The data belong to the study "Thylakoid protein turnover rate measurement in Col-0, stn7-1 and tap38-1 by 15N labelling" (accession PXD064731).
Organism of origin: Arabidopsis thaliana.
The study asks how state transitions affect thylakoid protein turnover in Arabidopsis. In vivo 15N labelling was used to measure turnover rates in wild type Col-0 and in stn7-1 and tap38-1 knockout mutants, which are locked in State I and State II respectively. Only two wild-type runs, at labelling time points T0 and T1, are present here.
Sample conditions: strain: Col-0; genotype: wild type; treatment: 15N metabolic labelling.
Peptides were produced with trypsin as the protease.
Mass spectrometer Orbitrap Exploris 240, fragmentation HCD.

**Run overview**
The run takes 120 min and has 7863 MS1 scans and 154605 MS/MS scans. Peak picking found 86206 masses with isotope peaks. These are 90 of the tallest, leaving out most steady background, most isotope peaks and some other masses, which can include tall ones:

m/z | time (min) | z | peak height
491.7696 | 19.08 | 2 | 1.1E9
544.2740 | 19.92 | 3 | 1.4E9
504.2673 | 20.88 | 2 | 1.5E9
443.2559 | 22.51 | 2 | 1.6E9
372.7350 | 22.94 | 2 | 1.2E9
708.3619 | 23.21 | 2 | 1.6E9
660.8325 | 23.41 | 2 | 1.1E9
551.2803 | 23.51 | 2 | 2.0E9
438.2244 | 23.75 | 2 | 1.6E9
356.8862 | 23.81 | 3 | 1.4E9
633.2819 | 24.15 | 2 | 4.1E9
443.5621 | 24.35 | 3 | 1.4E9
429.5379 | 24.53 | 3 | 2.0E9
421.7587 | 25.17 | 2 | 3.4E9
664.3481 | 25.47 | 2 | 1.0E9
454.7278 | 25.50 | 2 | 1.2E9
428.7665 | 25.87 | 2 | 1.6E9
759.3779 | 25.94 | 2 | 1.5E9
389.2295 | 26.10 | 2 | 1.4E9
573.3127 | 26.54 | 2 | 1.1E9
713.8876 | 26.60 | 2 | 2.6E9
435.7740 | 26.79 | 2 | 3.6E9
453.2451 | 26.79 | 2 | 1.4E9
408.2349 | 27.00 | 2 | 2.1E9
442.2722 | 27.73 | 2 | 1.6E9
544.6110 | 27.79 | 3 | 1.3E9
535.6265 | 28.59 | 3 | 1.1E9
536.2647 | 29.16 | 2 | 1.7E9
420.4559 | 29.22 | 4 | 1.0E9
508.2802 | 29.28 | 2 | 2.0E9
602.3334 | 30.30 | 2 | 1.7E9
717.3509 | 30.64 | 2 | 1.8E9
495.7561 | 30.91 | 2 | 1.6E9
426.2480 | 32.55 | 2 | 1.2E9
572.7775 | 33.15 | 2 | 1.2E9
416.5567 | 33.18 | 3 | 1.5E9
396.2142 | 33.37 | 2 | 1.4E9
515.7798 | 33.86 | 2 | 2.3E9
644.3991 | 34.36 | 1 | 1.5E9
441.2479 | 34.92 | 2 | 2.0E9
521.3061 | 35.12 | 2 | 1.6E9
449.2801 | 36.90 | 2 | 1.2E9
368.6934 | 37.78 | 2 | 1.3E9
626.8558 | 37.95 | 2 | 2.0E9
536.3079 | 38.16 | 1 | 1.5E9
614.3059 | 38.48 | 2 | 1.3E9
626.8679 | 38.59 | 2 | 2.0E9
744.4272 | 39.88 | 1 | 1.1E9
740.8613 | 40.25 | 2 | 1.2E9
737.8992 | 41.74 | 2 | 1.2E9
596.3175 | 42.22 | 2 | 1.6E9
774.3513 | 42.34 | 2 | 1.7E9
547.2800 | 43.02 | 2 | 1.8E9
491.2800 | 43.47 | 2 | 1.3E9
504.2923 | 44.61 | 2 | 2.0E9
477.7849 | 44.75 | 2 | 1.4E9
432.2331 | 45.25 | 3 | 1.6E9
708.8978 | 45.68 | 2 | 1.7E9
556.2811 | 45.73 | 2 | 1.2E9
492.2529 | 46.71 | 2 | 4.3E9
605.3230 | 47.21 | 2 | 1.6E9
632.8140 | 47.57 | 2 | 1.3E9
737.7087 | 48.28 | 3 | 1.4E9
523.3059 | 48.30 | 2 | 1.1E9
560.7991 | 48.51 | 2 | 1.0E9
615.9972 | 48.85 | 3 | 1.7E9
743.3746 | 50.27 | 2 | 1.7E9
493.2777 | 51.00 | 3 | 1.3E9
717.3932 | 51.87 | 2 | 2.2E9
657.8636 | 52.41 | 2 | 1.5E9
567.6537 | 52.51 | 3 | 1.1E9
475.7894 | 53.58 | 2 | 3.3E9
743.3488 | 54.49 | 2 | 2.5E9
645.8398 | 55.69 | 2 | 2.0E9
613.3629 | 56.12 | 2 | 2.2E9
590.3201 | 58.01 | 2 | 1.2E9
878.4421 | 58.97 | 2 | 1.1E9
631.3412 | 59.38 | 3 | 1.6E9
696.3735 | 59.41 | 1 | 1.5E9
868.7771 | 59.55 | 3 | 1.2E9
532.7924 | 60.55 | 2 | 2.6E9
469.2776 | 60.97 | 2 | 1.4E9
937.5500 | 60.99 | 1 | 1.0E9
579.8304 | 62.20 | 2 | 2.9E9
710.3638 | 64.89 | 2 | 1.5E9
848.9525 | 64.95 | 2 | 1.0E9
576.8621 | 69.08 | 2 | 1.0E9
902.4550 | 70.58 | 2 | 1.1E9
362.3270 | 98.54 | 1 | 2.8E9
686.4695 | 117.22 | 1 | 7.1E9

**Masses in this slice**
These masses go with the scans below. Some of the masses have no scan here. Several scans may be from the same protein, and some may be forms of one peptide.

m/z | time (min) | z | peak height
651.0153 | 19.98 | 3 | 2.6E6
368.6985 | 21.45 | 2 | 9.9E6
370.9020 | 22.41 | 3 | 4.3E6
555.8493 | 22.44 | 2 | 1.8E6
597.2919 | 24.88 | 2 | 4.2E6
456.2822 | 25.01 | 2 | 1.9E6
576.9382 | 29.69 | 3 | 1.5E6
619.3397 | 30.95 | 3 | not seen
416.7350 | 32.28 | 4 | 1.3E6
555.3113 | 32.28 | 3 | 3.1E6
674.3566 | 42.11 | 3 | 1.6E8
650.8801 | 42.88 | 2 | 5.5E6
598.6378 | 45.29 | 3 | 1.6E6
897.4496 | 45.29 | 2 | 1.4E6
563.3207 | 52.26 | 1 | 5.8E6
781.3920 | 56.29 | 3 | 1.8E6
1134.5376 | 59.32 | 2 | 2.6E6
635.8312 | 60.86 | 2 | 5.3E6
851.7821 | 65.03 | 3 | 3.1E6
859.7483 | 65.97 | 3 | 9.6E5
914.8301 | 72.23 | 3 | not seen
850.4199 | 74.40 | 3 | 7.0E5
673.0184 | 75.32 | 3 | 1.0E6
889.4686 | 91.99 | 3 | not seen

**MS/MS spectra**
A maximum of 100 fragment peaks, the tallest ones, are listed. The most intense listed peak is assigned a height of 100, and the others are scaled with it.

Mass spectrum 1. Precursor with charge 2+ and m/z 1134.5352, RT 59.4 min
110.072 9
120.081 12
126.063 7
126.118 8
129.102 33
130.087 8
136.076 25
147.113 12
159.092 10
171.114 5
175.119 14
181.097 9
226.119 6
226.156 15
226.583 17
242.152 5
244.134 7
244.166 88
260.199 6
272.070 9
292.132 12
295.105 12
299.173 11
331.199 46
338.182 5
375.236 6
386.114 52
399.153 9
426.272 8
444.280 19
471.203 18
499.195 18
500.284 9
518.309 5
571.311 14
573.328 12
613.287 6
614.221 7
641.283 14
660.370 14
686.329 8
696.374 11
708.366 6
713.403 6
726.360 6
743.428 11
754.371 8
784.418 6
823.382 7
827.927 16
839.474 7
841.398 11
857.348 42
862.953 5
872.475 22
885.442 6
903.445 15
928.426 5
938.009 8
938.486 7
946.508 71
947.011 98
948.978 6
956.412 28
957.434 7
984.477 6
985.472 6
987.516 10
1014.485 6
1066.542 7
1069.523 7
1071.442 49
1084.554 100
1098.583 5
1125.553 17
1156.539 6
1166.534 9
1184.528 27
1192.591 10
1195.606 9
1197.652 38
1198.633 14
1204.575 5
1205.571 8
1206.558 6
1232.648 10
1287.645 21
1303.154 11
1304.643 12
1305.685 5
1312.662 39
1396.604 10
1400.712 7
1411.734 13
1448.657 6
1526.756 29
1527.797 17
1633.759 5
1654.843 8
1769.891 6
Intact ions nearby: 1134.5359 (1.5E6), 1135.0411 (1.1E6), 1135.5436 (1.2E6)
Peaks accounted for:
| m/z | ion |
|---|---|
| 129.102 | y1-H2O |
| 130.087 | y1-NH3 |
| 147.113 | y1 |
| 171.114 | int GL |
| 226.156 | y2-H2O |
| 244.166 | y2 |
| 272.070 | b2 |
| 331.199 | y3 |
| 386.114 | b3 |
| 399.153 | int PDEG |
| 426.272 | y4-H2O |
| 444.280 | y4 |
| 471.203 | a4 |
| 499.195 | b4 |
| 573.328 | y5 |
| 614.221 | b5 |
| 641.283 | b11²⁺ |
| 743.428 | y7 |
| 827.927 | y15²⁺ |
| 857.348 | b7 |
| 872.475 | y8 |
| 885.442 | y16²⁺ |
| 928.426 | a8 |
| 956.412 | b8 |
| 987.516 | y9 |
| 1066.542 | y10-H2O |
| 1071.442 | b9 |
| 1084.554 | y10 |
| 1125.553 | parent-H2O²⁺ |
| 1156.539 | a10 |
| 1166.534 | b10-H2O |
| 1184.528 | b10 |
| 1197.652 | y11 |
| 1312.662 | y12 |
| 1396.604 | b12 |
| 1411.734 | y13 |
| 1526.756 | y14 |
| 1654.843 | y15 |
| 1769.891 | y16 |
ID: [-17.0265]-QC[+57.0215]NLDKDVDLPDEGLELSPK
Conf.: high
Source protein: Magnesium-chelatase subunit ChlH, chloroplastic (CHLH, Q9FNB0)

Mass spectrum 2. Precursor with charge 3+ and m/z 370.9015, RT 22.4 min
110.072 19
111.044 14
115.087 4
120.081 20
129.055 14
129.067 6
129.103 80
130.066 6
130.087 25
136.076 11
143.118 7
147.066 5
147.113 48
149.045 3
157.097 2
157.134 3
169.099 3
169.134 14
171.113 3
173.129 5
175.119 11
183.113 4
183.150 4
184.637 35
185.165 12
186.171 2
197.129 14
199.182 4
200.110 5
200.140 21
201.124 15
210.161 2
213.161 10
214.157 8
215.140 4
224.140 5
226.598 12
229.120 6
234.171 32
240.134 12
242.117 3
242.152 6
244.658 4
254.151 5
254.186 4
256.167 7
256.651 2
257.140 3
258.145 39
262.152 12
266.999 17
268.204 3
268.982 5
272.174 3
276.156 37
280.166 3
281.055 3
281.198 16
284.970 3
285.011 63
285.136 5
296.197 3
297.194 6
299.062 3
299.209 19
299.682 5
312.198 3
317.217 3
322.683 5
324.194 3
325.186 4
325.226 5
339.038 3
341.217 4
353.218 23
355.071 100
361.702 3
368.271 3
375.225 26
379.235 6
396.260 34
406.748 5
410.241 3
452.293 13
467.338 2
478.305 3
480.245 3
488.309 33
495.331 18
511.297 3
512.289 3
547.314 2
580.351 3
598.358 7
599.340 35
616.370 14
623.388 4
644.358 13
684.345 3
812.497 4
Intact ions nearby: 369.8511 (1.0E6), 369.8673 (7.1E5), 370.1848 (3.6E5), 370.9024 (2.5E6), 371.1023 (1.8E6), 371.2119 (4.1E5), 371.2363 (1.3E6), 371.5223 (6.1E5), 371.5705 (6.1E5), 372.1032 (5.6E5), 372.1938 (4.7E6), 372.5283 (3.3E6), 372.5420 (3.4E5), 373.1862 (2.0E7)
Peaks accounted for:
| m/z | ion |
|---|---|
| 129.103 | y1-H2O |
| 130.087 | y1-NH3 |
| 147.113 | y1 |
| 183.113 | b2-NH3 |
| 200.140 | b2 |
| 244.658 | y4²⁺ |
| 258.145 | y2-H2O |
| 276.156 | y2 |
| 281.198 | b3-H2O |
| 296.197 | int VPV |
| 299.209 | b3 |
| 299.682 | y5-H2O²⁺ |
| 312.198 | b6²⁺ |
| 325.186 | int PVQ |
| 325.226 | int KVP |
| 341.217 | int VQL |
| 375.225 | y3 |
| 379.235 | b4-NH3 |
| 396.260 | b4 |
| 406.748 | y7²⁺ |
| 467.338 | a5 |
| 478.305 | b5-NH3 |
| 488.309 | y4 |
| 495.331 | b5 |
| 598.358 | y5-H2O |
| 599.340 | y5-NH3 |
| 616.370 | y5 |
| 623.388 | b6 |
| 812.497 | y7 |
ID: AKVPVQLVEK
Conf.: high
Source protein: Nitrate reductase [NADH] 2 (NIA2, P11035)

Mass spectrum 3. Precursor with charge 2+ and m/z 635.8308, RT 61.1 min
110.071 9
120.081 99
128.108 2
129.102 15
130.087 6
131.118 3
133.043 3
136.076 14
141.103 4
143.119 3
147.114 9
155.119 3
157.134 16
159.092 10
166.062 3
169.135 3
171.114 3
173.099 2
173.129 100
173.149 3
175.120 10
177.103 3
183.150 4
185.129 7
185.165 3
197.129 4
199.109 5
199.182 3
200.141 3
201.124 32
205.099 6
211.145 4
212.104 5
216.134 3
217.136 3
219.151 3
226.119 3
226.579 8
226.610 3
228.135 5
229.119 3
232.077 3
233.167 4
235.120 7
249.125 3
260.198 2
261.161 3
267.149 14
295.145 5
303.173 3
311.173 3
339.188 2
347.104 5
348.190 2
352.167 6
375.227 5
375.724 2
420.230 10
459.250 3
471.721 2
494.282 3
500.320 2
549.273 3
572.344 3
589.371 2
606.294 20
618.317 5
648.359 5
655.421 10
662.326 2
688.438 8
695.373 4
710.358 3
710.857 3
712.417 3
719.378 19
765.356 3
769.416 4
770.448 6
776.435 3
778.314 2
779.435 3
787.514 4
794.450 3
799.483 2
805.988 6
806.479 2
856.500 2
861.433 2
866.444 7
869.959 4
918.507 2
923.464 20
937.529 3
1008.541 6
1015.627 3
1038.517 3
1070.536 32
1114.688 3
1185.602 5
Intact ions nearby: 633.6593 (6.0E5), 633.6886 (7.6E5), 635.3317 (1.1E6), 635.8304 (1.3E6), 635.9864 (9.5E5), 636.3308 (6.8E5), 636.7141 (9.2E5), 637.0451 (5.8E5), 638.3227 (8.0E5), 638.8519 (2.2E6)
Peaks accounted for:
| m/z | ion |
|---|---|
| 120.081 | immonium F |
| 129.102 | y1-H2O |
| 130.087 | y1-NH3 |
| 133.043 | immonium C(cam) |
| 143.119 | int LG-CO |
| 147.114 | y1 |
| 171.114 | int LG |
| 173.129 | a2 |
| 177.103 | int FG-CO |
| 201.124 | b2 |
| 205.099 | int FG |
| 233.167 | int FL-CO |
| 260.198 | y2 |
| 261.161 | int FL |
| 347.104 | int GEC[+57.0215] |
| 348.190 | b3 |
| 352.167 | int FGF |
| 420.230 | y3 |
| 549.273 | y4 |
| 606.294 | y5 |
| 719.378 | y6 |
| 866.444 | y7 |
| 923.464 | y8 |
| 1070.536 | y9 |
ID: TVFGFLGEC[+57.0215]LK
Conf.: high
Source protein: Magnesium-chelatase subunit ChlH, chloroplastic (CHLH, Q9FNB0)

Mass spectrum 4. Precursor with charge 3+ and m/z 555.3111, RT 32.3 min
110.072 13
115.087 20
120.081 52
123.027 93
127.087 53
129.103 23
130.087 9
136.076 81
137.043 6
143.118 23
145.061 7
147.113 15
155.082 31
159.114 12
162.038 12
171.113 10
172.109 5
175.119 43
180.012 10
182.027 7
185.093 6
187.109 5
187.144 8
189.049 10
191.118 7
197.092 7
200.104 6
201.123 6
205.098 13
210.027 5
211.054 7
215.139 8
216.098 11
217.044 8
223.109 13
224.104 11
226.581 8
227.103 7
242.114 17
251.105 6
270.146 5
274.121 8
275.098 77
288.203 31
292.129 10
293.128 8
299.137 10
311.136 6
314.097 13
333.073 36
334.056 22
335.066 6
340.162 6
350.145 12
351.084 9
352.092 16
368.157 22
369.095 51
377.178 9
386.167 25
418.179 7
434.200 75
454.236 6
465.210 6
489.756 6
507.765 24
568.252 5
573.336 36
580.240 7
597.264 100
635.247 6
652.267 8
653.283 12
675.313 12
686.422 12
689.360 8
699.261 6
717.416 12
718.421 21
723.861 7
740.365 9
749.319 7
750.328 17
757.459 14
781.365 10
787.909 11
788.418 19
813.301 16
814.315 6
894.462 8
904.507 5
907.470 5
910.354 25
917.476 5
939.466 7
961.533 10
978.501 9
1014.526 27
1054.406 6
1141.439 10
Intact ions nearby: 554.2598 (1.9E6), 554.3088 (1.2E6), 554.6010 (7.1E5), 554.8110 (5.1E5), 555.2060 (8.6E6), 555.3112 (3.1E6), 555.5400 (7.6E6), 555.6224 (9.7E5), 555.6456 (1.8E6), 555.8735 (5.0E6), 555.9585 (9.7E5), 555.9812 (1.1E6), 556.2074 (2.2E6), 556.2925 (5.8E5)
Peaks accounted for:
| m/z | ion |
|---|---|
| 110.072 | immonium H |
| 175.119 | y1 |
| 288.203 | y2 |
| 454.236 | b8²⁺ |
| 489.756 | b9²⁺ |
| 573.336 | y5 |
| 686.422 | y6 |
| 757.459 | y7 |
| 907.470 | b8 |
| 978.501 | b9 |
ID: KHALEQAEALGIDIR
Conf.: fairly high
Source protein: Magnesium-chelatase subunit ChlH, chloroplastic (CHLH, Q9FNB0)

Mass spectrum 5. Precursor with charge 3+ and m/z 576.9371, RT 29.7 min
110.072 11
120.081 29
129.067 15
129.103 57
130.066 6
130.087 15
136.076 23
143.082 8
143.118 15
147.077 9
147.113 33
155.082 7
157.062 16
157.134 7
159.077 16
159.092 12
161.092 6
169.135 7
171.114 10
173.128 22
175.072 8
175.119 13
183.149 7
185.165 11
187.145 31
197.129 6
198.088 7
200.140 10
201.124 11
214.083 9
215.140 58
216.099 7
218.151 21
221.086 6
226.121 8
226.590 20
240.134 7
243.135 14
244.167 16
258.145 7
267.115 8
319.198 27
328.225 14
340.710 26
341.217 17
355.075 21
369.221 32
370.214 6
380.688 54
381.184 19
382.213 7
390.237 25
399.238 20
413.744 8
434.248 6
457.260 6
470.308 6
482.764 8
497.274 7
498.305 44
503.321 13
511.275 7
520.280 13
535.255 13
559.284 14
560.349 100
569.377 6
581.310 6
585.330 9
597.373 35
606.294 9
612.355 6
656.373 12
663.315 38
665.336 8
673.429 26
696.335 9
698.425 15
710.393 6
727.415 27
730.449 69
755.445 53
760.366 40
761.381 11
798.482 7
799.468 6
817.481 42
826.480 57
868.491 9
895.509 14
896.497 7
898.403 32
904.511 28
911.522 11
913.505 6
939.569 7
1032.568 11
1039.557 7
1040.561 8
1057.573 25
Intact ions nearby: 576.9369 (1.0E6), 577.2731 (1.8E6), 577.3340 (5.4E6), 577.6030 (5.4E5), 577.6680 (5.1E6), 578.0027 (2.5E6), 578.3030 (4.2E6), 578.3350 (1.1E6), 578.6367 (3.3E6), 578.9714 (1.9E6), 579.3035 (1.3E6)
Peaks accounted for:
| m/z | ion |
|---|---|
| 120.081 | immonium F |
| 129.103 | y1-H2O |
| 130.066 | y2-NH3²⁺ |
| 130.087 | y1-NH3 |
| 147.113 | y1 |
| 258.145 | y2-H2O |
| 380.688 | y8²⁺ |
| 434.248 | b4 |
| 535.255 | y5 |
| 581.310 | b5 |
| 606.294 | y6 |
| 663.315 | y7 |
| 696.335 | b6 |
| 760.366 | y8 |
| 898.403 | b8 |
ID: KSFAFDSDAPGAGMAEK
Conf.: high
Source protein: Magnesium-chelatase subunit ChlH, chloroplastic (CHLH, Q9FNB0)
Apparently also in the isolation window: TLIVAAAAAQPK, 2+, precursor 577.35. Ions: b2 215.140, y2 244.167, b3 328.225, y7 656.373, y8 727.415, y9 826.480, y10 939.569

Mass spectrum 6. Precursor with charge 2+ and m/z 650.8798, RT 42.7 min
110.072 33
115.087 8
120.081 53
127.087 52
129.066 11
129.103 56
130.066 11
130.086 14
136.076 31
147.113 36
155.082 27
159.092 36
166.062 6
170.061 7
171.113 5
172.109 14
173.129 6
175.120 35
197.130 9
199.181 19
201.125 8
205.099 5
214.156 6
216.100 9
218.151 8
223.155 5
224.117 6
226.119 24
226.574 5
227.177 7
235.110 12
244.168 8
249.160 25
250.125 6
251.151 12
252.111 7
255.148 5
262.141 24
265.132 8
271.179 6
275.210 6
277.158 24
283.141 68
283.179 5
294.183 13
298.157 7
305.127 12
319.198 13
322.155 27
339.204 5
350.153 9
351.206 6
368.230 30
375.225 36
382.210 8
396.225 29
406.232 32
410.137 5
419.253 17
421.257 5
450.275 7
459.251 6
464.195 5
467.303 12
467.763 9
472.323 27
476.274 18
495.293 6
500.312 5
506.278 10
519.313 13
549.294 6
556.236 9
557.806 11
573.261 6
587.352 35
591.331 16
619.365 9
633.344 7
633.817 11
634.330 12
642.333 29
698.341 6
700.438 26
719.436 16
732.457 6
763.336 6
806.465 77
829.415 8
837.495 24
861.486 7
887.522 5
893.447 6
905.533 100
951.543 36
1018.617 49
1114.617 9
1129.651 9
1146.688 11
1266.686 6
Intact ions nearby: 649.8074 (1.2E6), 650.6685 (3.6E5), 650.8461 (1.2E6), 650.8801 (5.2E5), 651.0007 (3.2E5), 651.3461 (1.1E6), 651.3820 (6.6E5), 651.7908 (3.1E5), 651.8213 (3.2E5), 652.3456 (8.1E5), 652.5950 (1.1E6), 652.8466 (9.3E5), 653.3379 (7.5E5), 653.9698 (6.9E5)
Peaks accounted for:
| m/z | ion |
|---|---|
| 127.087 | a2 |
| 129.103 | y1-H2O |
| 130.086 | y1-NH3 |
| 147.113 | y1 |
| 155.082 | b2 |
| 201.125 | y2-NH3 |
| 218.151 | y2 |
| 255.148 | a3 |
| 265.132 | b3-H2O |
| 283.141 | b3 |
| 319.198 | y3 |
| 339.204 | int PQI |
| 368.230 | a4 |
| 396.225 | b4 |
| 406.232 | y4 |
| 495.293 | b5 |
| 519.313 | y5 |
| 719.436 | y7 |
| 806.465 | y8 |
| 887.522 | y9-H2O |
| 905.533 | y9 |
| 1018.617 | y10 |
| 1129.651 | y11-NH3 |
ID: GPQIVSSIISTAK
Conf.: high
Source protein: Magnesium-chelatase subunit ChlH, chloroplastic (CHLH, Q9FNB0)

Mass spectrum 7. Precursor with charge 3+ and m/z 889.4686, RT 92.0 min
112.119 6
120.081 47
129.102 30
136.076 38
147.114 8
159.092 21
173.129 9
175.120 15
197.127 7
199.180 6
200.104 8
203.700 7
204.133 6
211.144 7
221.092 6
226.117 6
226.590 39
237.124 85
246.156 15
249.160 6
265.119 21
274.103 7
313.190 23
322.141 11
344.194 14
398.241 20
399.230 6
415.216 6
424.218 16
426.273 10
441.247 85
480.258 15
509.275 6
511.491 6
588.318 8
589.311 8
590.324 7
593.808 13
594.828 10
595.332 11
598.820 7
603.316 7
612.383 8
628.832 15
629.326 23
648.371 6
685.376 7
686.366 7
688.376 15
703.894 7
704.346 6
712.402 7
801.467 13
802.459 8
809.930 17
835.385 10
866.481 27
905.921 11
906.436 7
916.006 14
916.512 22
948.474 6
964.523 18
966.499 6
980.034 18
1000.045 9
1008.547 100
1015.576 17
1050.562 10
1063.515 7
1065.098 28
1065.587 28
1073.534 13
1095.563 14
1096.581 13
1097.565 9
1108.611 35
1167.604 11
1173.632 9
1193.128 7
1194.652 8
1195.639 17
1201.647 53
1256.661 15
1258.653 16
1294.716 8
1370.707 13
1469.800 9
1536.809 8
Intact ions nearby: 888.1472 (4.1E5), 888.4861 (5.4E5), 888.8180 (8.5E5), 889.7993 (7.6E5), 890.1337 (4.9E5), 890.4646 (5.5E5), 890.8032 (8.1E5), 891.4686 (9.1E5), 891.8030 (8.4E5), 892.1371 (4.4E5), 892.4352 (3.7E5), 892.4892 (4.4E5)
Peaks accounted for:
| m/z | ion |
|---|---|
| 120.081 | immonium F |
| 136.076 | immonium Y |
| 159.092 | immonium W |
| 175.120 | y1 |
| 211.144 | int PI |
| 221.092 | int YG |
| 237.124 | a2 |
| 265.119 | b2 |
| 274.103 | int GES |
| 322.141 | b3 |
| 398.241 | int LGQV |
| 480.258 | y4 |
| 594.828 | y11²⁺ |
| 595.332 | y11²⁺ isotope |
| 809.930 | y14²⁺ |
| 866.481 | y15²⁺ |
| 916.006 | y16²⁺ |
| 916.512 | y16²⁺ isotope |
| 980.034 | y17²⁺ |
| 1000.045 | y18-NH3²⁺ |
| 1008.547 | y18²⁺ |
| 1065.098 | y19²⁺ |
| 1108.611 | y20²⁺ |
| 1193.128 | y22-NH3²⁺ |
| 1201.647 | y22²⁺ |
ID: TYGESLGQVLWMIGVRPIADTFGR
Conf.: high
Source protein: Magnesium-chelatase subunit ChlH, chloroplastic (CHLH, Q9FNB0)

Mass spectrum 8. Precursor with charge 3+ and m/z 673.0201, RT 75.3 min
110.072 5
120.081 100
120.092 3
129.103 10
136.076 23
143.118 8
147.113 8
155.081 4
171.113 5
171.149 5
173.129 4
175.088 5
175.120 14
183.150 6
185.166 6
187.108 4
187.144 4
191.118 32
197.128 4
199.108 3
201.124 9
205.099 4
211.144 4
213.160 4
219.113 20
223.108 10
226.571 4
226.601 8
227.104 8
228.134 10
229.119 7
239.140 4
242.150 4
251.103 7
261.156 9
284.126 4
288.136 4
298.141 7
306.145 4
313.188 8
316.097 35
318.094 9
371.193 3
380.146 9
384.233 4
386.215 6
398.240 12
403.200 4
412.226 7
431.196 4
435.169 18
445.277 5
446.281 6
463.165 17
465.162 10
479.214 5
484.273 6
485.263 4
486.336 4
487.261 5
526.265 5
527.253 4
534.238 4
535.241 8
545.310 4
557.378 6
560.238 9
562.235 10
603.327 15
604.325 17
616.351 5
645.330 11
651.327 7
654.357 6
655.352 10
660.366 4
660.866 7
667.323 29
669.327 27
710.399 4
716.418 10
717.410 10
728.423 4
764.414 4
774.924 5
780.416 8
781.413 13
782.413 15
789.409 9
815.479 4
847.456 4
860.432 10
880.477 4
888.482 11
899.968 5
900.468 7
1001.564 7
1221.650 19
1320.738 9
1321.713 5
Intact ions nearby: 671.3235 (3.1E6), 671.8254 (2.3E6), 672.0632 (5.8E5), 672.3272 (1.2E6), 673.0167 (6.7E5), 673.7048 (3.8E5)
Peaks accounted for:
| m/z | ion |
|---|---|
| 120.081 | immonium F |
| 129.103 | y1-H2O |
| 136.076 | immonium Y |
| 147.113 | y1 |
| 191.118 | a2 |
| 219.113 | b2 |
| 288.136 | b3-H2O |
| 306.145 | b3 |
| 380.146 | int SYE |
| 479.214 | int SYEV |
| 660.366 | y5 |
| 660.866 | y11²⁺ |
| 710.399 | y12²⁺ |
| 774.924 | y13²⁺ |
| 789.409 | y6 |
| 847.456 | y14-H2O²⁺ |
| 888.482 | y7 |
| 899.968 | y15²⁺ |
| 900.468 | y15²⁺ isotope |
| 1001.564 | y8 |
| 1221.650 | y10 |
| 1320.738 | y11 |
ID: FASYEVVGYLVEELRDK
Conf.: high
Source protein: Magnesium-chelatase subunit ChlH, chloroplastic (CHLH, Q9FNB0)

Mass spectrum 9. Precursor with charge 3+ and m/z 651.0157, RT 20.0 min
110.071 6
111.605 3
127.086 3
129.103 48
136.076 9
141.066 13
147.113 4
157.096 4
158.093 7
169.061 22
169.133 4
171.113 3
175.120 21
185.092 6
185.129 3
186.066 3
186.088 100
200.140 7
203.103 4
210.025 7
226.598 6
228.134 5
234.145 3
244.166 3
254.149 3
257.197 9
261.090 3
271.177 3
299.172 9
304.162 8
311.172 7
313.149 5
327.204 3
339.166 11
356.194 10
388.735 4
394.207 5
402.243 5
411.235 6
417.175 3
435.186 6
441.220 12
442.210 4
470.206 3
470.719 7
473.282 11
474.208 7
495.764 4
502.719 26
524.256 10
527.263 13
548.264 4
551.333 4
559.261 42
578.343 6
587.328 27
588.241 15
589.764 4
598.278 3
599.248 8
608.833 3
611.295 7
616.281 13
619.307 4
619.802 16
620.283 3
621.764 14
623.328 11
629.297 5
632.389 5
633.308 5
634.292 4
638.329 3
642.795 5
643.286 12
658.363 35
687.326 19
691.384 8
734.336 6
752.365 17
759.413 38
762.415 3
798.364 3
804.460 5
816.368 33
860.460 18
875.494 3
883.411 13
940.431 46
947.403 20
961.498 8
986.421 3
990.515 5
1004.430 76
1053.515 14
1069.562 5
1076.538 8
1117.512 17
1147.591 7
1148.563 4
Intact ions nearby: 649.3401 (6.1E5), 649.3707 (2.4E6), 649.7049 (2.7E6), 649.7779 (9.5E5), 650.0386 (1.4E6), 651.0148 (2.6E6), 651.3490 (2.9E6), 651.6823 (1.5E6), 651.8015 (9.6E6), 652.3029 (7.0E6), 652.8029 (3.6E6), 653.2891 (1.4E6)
Peaks accounted for:
| m/z | ion |
|---|---|
| 129.103 | b2²⁺ |
| 136.076 | immonium Y |
| 158.093 | y1-NH3 |
| 175.120 | y1 |
| 257.197 | b2 |
| 299.172 | int AQV |
| 402.243 | y3 |
| 435.186 | int PSSY |
| 473.282 | y4 |
| 495.764 | b9²⁺ |
| 587.328 | y5 |
| 619.307 | int PSSYIA |
| 638.329 | b12-H2O²⁺ |
| 658.363 | y6 |
| 691.384 | b6 |
| 759.413 | y7 |
| 804.460 | b7 |
| 860.460 | y8 |
| 875.494 | b8 |
| 961.498 | y9 |
| 990.515 | b9 |
| 1076.538 | y10 |
| 1147.591 | y11 |
ID: KKPSSYIADTTTANAQVR
Conf.: high
Source protein: Magnesium-chelatase subunit ChlH, chloroplastic (CHLH, Q9FNB0)

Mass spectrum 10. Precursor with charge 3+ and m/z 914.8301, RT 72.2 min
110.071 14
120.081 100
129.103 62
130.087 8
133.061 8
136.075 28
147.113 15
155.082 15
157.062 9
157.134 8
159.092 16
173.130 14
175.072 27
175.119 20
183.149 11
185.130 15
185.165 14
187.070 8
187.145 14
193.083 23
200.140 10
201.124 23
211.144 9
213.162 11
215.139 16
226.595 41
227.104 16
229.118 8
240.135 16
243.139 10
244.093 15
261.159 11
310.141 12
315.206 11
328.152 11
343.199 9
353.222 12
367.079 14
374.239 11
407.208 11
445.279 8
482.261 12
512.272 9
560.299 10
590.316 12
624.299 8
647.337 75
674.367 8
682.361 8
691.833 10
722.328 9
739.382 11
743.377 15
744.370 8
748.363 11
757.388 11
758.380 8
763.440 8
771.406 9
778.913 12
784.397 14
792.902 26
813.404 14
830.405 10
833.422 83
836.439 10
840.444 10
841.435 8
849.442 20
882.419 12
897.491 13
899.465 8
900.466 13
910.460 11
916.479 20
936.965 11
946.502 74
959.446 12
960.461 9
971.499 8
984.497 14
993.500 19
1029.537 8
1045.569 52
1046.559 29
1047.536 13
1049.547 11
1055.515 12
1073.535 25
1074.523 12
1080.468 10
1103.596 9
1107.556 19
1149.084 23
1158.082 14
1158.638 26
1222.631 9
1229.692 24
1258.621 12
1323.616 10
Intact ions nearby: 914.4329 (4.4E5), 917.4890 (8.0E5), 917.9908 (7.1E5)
Peaks accounted for:
| m/z | ion |
|---|---|
| 129.103 | y1-H2O |
| 130.087 | y1-NH3 |
| 136.075 | immonium Y |
| 147.113 | y1 |
| 159.092 | immonium W |
| 240.135 | b2 |
| 310.141 | int PET-H2O |
| 328.152 | int PET |
| 353.222 | b3 |
| 374.239 | y3 |
| 482.261 | b4 |
| 512.272 | int PETIA |
| 590.316 | y5 |
| 647.337 | y6 |
| 691.833 | b12-H2O²⁺ |
| 757.388 | b13²⁺ |
| 784.397 | b14-NH3²⁺ |
| 792.902 | b14²⁺ |
| 833.422 | y7 |
| 840.444 | b15-H2O²⁺ |
| 849.442 | b15²⁺ |
| 910.460 | b8 |
| 946.502 | y8 |
| 1045.569 | y9 |
| 1055.515 | b9-H2O |
| 1073.535 | b9 |
| 1229.692 | y11 |
ID: [-17.0265]-QKLENEGKYPETIALVLWGTDNIK
Conf.: fairly high
Source protein: Magnesium-chelatase subunit ChlH, chloroplastic (CHLH, Q9FNB0)

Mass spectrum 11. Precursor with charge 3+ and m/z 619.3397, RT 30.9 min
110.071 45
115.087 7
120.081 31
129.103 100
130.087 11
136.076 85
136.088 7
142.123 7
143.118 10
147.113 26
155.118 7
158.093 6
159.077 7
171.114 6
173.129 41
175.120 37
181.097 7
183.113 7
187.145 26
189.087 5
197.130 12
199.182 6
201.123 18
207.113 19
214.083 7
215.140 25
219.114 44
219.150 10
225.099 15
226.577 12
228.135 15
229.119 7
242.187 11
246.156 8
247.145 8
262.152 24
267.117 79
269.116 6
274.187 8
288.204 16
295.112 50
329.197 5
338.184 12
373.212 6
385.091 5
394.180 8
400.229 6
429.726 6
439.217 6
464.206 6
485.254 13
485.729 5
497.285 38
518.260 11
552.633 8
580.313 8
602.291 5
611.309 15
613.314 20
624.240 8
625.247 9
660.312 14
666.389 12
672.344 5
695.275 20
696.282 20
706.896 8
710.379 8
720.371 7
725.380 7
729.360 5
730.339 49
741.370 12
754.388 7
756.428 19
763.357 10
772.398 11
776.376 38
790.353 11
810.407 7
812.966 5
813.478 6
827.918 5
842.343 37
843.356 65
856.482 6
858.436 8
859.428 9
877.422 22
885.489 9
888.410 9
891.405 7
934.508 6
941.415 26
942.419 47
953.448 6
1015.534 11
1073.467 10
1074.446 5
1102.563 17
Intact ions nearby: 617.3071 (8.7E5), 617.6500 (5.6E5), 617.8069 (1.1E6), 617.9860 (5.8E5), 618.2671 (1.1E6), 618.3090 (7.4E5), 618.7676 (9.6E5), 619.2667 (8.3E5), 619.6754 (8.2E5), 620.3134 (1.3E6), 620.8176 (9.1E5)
Peaks accounted for:
| m/z | ion |
|---|---|
| 129.103 | y1-H2O |
| 130.087 | y1-NH3 |
| 147.113 | y1 |
| 214.083 | b3-H2O |
| 580.313 | y11²⁺ |
| 706.896 | y13²⁺ |
| 720.371 | y7 |
| 756.428 | y14²⁺ |
| 812.966 | y15²⁺ |
| 856.482 | y16²⁺ |
| 934.508 | y9 |
ID: GSSIVRPPQTIGC[+57.0215]TVGVK
Conf.: fairly high
Source protein: Small GTPase LIP1 (LIP1, Q9C5J9)

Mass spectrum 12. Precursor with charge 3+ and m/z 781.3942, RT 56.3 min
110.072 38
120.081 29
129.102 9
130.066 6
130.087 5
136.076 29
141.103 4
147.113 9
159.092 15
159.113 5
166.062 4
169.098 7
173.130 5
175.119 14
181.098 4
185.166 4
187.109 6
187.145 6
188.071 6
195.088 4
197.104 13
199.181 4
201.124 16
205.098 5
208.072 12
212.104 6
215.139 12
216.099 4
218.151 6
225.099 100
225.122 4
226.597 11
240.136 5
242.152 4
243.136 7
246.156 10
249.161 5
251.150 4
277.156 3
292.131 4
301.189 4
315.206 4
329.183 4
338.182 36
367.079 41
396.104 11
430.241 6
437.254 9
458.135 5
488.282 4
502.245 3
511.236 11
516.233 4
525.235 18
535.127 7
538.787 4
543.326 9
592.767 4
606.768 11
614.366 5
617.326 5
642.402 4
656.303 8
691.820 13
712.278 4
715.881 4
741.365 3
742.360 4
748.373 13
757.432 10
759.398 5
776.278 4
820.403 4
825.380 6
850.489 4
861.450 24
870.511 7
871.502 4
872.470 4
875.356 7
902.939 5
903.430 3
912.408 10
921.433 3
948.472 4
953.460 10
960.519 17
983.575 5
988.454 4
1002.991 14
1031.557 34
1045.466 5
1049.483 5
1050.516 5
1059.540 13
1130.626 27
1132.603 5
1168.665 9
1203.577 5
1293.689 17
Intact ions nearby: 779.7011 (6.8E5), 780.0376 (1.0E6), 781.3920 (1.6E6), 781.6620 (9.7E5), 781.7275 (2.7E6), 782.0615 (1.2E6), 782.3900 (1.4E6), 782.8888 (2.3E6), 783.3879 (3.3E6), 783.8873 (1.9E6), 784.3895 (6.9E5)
Peaks accounted for:
| m/z | ion |
|---|---|
| 110.072 | immonium H |
| 136.076 | immonium Y |
| 173.130 | int VT-CO |
| 175.119 | y1 |
| 197.104 | a2 |
| 201.124 | int VT |
| 215.139 | int EL-CO |
| 225.099 | b2 |
| 225.122 | int EL-H2O |
| 243.136 | int EL |
| 246.156 | y2 |
| 251.150 | int HI |
| 338.182 | b3 |
| 437.254 | b4 |
| 488.282 | y4 |
| 516.233 | b10-H2O²⁺ |
| 525.235 | b10²⁺ |
| 606.768 | b11²⁺ |
| 617.326 | y5 |
| 656.303 | b12²⁺ |
| 691.820 | b13²⁺ |
| 715.881 | y12²⁺ |
| 741.365 | b14²⁺ |
| 748.373 | y6 |
| 759.398 | y13²⁺ |
| 825.380 | b8 |
| 861.450 | y7 |
| 902.939 | y16²⁺ |
| 912.408 | b9 |
| 953.460 | y17²⁺ |
| 960.519 | y8 |
| 1002.991 | y18²⁺ |
| 1031.557 | y9 |
| 1050.516 | y19-H2O²⁺ |
| 1059.540 | y19²⁺ |
| 1130.626 | y10 |
| 1293.689 | y11 |
ID: SHIVTGDDSHYVAVIMELEAR
Conf.: high
Source protein: Magnesium-chelatase subunit ChlH, chloroplastic (CHLH, Q9FNB0)

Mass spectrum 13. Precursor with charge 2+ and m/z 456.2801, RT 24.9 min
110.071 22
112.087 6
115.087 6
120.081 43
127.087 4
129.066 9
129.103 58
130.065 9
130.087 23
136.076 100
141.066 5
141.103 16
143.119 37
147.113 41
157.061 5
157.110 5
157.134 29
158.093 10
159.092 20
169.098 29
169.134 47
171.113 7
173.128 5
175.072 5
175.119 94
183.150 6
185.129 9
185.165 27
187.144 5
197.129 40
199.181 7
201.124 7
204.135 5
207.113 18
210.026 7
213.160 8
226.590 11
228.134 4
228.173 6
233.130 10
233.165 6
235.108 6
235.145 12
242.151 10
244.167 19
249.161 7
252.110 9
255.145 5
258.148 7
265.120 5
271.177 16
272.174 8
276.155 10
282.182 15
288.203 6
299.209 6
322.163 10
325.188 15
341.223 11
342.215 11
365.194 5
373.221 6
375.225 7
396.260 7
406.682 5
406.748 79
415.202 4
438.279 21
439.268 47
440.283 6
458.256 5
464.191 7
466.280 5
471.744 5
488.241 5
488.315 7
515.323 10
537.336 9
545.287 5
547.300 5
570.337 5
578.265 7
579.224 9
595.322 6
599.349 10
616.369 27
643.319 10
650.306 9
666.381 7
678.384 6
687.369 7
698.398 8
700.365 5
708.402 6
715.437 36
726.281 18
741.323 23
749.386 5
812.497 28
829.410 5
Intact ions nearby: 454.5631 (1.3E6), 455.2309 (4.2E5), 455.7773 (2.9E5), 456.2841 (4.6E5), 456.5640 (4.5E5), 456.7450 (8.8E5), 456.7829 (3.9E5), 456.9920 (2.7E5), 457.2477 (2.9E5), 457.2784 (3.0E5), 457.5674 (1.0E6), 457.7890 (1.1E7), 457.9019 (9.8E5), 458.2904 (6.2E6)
Relative to scan 2, this peptide measures about 199.14 Da lighter. The peaks in common include scan 2's y1, y2, y3, y4, y5, y7 and y7²⁺. Shifted by that mass: scan 2's b4 to 197.129 (b2 here).
Peaks accounted for:
| m/z | ion |
|---|---|
| 129.103 | y1-H2O |
| 130.087 | y1-NH3 |
| 147.113 | y1 |
| 169.134 | a2 |
| 197.129 | b2 |
| 258.148 | y2-H2O |
| 276.155 | y2 |
| 325.188 | int PVQ |
| 375.225 | y3 |
| 406.748 | y7²⁺ |
| 488.315 | y4 |
| 537.336 | b5 |
| 616.369 | y5 |
| 666.381 | int PVQLVE |
| 715.437 | y6 |
| 812.497 | y7 |
ID: VPVQLVEK
Conf.: high
Source protein: Nitrate reductase [NADH] 2 (NIA2, P11035)

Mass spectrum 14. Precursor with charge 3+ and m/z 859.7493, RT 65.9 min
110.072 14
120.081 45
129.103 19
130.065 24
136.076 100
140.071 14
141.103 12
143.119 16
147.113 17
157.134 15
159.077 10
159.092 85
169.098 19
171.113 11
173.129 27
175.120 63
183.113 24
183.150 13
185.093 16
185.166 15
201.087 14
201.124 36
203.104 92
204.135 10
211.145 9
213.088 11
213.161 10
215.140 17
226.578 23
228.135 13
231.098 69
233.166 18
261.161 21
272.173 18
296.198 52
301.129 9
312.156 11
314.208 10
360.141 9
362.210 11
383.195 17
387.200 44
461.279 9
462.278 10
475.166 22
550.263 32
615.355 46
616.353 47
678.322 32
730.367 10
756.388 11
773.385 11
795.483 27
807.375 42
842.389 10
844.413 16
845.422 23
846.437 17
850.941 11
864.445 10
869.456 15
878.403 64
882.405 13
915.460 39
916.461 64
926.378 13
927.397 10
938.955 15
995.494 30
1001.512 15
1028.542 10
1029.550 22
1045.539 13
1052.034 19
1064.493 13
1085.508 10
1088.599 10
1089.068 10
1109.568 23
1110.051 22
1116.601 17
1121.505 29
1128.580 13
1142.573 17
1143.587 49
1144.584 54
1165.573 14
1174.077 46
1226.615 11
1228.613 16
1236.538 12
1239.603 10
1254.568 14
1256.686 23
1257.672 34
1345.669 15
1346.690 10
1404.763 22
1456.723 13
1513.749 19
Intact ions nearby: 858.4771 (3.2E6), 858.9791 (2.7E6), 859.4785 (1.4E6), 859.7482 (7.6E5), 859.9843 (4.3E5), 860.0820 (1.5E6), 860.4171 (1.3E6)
Peaks accounted for:
| m/z | ion |
|---|---|
| 136.076 | immonium Y |
| 159.092 | immonium W |
| 175.120 | y1 |
| 203.104 | a2 |
| 213.088 | b2-H2O |
| 231.098 | b2 |
| 360.141 | b3 |
| 387.200 | y3 |
| 475.166 | b4 |
| 550.263 | y4 |
| 678.322 | y5 |
| 807.375 | y6 |
| 878.403 | y7 |
| 882.405 | y14²⁺ |
| 938.955 | y15²⁺ |
| 995.494 | y16²⁺ |
| 1052.034 | y17²⁺ |
| 1064.493 | y8 |
| 1121.505 | y9 |
| 1174.077 | y19²⁺ |
| 1228.613 | b10 |
| 1236.538 | y10 |
| 1456.723 | b12 |
| 1513.749 | b13 |
ID: TEEDILLREELDGWAEQYPDR
Conf.: high
Source protein: Nitrate reductase [NADH] 2 (NIA2, P11035)
Apparently also in the isolation window: VTLFLNLANDPTIER, 2+, precursor 858.48. Ions: b2 201.124, b3 314.208, b4 461.279, y8 915.460, y9 1028.542

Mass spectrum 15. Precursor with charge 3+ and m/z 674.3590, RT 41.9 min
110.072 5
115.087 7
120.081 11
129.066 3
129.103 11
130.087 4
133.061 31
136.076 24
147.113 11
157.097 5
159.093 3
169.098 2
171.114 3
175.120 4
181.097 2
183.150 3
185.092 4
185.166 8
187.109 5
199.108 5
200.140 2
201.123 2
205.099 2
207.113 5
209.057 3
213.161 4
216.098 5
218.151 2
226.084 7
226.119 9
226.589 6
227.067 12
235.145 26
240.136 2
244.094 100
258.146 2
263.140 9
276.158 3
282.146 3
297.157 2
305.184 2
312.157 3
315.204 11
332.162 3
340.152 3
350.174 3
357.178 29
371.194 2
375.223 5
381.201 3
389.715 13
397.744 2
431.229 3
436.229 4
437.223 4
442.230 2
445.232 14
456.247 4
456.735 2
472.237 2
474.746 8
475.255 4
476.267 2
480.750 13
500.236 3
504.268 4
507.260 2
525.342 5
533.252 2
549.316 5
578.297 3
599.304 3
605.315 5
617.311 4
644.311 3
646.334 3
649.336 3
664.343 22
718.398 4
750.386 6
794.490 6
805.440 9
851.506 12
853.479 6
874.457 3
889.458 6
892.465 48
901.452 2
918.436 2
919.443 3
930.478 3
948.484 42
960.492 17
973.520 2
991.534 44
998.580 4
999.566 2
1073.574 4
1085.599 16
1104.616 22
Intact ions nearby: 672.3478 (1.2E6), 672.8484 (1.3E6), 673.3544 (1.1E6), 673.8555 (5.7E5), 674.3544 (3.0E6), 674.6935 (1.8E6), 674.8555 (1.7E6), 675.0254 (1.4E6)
Peaks accounted for:
| m/z | ion |
|---|---|
| 110.072 | immonium H |
| 129.103 | y1-H2O |
| 130.087 | y1-NH3 |
| 147.113 | y1 |
| 200.140 | a2 |
| 201.123 | y2-NH3 |
| 218.151 | y2 |
| 297.157 | int PQA |
| 305.184 | y3 |
| 371.194 | int PTTA |
| 381.201 | b7²⁺ |
| 436.229 | b4 |
| 442.230 | int PTTAA |
| 445.232 | b8²⁺ |
| 472.237 | b9-NH3²⁺ |
| 474.746 | y10²⁺ |
| 480.750 | b9²⁺ |
| 507.260 | y5 |
| 549.316 | b5 |
| 578.297 | y6 |
| 646.334 | b6-H2O |
| 649.336 | y7 |
| 664.343 | b6 |
| 750.386 | y8 |
| 889.458 | b8 |
| 930.478 | y10-H2O |
| 948.484 | y10 |
| 960.492 | b9 |
| 1073.574 | b10 |
ID: NIHALDPQAIPTTAAMASAK
Conf.: high
Source protein: Magnesium-chelatase subunit ChlH, chloroplastic (CHLH, Q9FNB0)

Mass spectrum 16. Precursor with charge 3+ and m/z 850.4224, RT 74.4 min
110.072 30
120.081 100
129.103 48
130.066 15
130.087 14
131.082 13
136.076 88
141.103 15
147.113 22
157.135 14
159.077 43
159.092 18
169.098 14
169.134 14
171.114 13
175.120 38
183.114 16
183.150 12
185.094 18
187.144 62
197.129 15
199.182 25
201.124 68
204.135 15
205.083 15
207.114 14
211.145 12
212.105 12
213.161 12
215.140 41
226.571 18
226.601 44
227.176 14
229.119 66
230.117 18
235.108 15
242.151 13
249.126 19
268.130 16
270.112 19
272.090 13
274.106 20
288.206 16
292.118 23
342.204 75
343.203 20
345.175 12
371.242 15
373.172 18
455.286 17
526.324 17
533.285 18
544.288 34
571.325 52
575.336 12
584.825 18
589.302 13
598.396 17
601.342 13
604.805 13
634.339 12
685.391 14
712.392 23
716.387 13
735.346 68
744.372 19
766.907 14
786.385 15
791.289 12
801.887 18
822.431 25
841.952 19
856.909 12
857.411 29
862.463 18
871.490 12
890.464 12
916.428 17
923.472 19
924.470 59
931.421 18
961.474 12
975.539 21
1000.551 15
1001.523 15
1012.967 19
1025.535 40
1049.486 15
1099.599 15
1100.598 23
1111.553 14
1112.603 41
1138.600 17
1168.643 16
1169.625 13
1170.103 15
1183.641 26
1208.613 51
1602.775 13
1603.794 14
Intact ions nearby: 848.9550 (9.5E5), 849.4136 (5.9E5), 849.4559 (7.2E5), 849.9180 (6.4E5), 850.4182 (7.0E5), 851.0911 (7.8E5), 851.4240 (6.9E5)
Peaks accounted for:
| m/z | ion |
|---|---|
| 110.072 | immonium H |
| 120.081 | immonium F |
| 136.076 | immonium Y |
| 175.120 | y1 |
| 201.124 | a2 |
| 229.119 | b2 |
| 342.204 | b3 |
| 371.242 | y3 |
| 455.286 | b4 |
| 526.324 | b5 |
| 575.336 | y5 |
| 712.392 | y6 |
| 744.372 | y13²⁺ |
| 856.909 | y15-NH3²⁺ |
| 924.470 | y8 |
| 1025.535 | y9 |
| 1138.600 | y10 |
| 1208.613 | y21-H2O²⁺ |
ID: DIILAYMQNGEYLTPDHGFPVR
Conf.: high
Source protein: Nitrate reductase [NADH] 2 (NIA2, P11035)

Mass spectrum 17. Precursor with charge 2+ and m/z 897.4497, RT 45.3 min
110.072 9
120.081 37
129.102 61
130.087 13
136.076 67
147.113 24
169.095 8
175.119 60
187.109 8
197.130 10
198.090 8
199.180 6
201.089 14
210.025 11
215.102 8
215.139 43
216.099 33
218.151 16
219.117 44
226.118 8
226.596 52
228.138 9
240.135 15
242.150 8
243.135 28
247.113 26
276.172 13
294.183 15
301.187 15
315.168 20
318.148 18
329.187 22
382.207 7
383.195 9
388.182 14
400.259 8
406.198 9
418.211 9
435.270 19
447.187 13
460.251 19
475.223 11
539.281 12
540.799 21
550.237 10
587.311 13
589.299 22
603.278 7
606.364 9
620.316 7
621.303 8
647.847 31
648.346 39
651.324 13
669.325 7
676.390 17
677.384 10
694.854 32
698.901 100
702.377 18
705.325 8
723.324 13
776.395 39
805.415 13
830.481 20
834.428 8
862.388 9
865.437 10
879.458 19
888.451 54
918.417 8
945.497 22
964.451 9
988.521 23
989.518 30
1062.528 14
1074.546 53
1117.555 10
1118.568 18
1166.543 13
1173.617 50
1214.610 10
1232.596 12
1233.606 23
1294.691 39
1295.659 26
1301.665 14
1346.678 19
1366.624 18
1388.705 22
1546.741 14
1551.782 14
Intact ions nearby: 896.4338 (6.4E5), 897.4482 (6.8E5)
Peaks accounted for:
| m/z | ion |
|---|---|
| 136.076 | immonium Y |
| 175.119 | y1 |
| 215.139 | a2 |
| 243.135 | b2 |
| 315.168 | int SQV |
| 388.182 | b3-H2O |
| 406.198 | b3 |
| 460.251 | y4 |
| 475.223 | b4-H2O |
| 587.311 | y10²⁺ |
| 589.299 | y5 |
| 603.278 | b5-H2O |
| 694.854 | y12²⁺ |
| 702.377 | y6 |
| 776.395 | y13²⁺ |
| 830.481 | y7 |
| 888.451 | parent-H2O²⁺ |
| 945.497 | y8 |
| 1074.546 | y9 |
| 1173.617 | y10 |
| 1301.665 | y11 |
| 1388.705 | y12 |
| 1551.782 | y13 |
ID: ELYSQVEDKIEGIDR
Conf.: high
Source protein: Magnesium-chelatase subunit ChlH, chloroplastic (CHLH, Q9FNB0)

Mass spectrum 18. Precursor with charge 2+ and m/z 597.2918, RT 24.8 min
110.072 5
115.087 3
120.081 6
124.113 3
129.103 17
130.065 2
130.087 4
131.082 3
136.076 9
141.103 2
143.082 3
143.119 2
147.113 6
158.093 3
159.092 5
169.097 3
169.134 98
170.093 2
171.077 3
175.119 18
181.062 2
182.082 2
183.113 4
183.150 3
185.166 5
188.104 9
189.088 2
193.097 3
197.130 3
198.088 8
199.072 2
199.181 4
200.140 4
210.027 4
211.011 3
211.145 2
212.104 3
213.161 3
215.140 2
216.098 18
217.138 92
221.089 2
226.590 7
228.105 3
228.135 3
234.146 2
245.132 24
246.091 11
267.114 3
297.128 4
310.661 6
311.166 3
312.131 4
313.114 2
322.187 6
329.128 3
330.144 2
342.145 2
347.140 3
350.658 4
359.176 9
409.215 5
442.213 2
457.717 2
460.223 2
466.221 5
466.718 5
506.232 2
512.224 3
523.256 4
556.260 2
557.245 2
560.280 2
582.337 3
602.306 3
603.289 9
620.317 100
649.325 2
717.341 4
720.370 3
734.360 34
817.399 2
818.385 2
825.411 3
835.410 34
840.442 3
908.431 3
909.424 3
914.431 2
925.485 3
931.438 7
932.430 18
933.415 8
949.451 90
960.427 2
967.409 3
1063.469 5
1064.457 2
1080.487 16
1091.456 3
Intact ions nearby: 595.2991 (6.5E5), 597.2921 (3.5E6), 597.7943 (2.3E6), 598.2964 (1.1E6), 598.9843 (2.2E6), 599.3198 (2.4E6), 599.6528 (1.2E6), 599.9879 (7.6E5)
Peaks accounted for:
| m/z | ion |
|---|---|
| 120.081 | immonium F |
| 158.093 | y1-NH3 |
| 175.119 | y1 |
| 188.104 | int NT-CO |
| 198.088 | int NT-H2O |
| 212.104 | int NP |
| 216.098 | int NT |
| 217.138 | a2 |
| 245.132 | b2 |
| 246.091 | int MN |
| 310.661 | y5²⁺ |
| 312.131 | int NTN-H2O |
| 322.187 | y2 |
| 329.128 | int MNT-H2O |
| 330.144 | int NTN |
| 342.145 | b3-NH3 |
| 347.140 | int MNT |
| 359.176 | b3 |
| 442.213 | b4-H2O |
| 460.223 | b4 |
| 466.221 | y8-H2O²⁺ |
| 466.718 | y8-NH3²⁺ |
| 506.232 | y4-NH3 |
| 556.260 | b5-H2O |
| 557.245 | b5-NH3 |
| 602.306 | y5-H2O |
| 603.289 | y5-NH3 |
| 620.317 | y5 |
| 734.360 | y6 |
| 817.399 | y7-H2O |
| 818.385 | y7-NH3 |
| 835.410 | y7 |
| 931.438 | y8-H2O |
| 932.430 | y8-NH3 |
| 949.451 | y8 |
| 1063.469 | y9-NH3 |
| 1080.487 | y9 |
ID: LMNTNPNSFR
Conf.: high
Source protein: Magnesium-chelatase subunit ChlH, chloroplastic (CHLH, Q9FNB0)

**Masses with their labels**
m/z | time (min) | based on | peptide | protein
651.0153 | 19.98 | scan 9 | KKPSSYIADTTTANAQVR | CHLH
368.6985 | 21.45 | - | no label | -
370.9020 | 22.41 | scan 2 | AKVPVQLVEK | NIA2
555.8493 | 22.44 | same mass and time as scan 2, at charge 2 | AKVPVQLVEK | NIA2
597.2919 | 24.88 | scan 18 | LMNTNPNSFR | CHLH
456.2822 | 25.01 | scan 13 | VPVQLVEK | NIA2
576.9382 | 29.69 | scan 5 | KSFAFDSDAPGAGMAEK | CHLH
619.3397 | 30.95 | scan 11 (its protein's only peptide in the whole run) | GSSIVRPPQTIGC[+57.0215]TVGVK | LIP1 (rests on one peptide)
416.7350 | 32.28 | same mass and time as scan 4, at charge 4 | KHALEQAEALGIDIR | CHLH
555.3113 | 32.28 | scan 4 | KHALEQAEALGIDIR | CHLH
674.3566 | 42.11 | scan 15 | NIHALDPQAIPTTAAMASAK | CHLH
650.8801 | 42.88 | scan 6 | GPQIVSSIISTAK | CHLH
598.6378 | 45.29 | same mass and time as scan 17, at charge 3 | ELYSQVEDKIEGIDR | CHLH
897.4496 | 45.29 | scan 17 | ELYSQVEDKIEGIDR | CHLH
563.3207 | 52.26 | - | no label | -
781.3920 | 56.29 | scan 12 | SHIVTGDDSHYVAVIMELEAR | CHLH
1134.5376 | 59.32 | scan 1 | [-17.0265]-QC[+57.0215]NLDKDVDLPDEGLELSPK | CHLH
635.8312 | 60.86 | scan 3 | TVFGFLGEC[+57.0215]LK | CHLH
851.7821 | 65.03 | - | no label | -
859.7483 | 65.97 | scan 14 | TEEDILLREELDGWAEQYPDR | NIA2
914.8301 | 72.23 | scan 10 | [-17.0265]-QKLENEGKYPETIALVLWGTDNIK | CHLH
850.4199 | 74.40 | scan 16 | DIILAYMQNGEYLTPDHGFPVR | NIA2
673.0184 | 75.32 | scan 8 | FASYEVVGYLVEELRDK | CHLH
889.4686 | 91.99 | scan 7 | TYGESLGQVLWMIGVRPIADTFGR | CHLH

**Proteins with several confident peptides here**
- Scans 1, 3, 4, 5, 6, 7, 8, 9, 10, 12, 15, 17 and 18: 13 peptides of Magnesium-chelatase subunit ChlH, chloroplastic (CHLH, Q9FNB0). These scans cover residues 106-122, 331-351, 755-787, 937-947, 987-1006, 1016-1063, 1122-1136, 1177-1193, 1241-1258, 1331-1340 and 1367-1381 of its 1381 residues.
- Scans 2, 13, 14 and 16: 4 peptides of Nitrate reductase [NADH] 2 (NIA2, P11035). These scans cover residues 278-299, 661-670 and 826-846 of its 917 residues.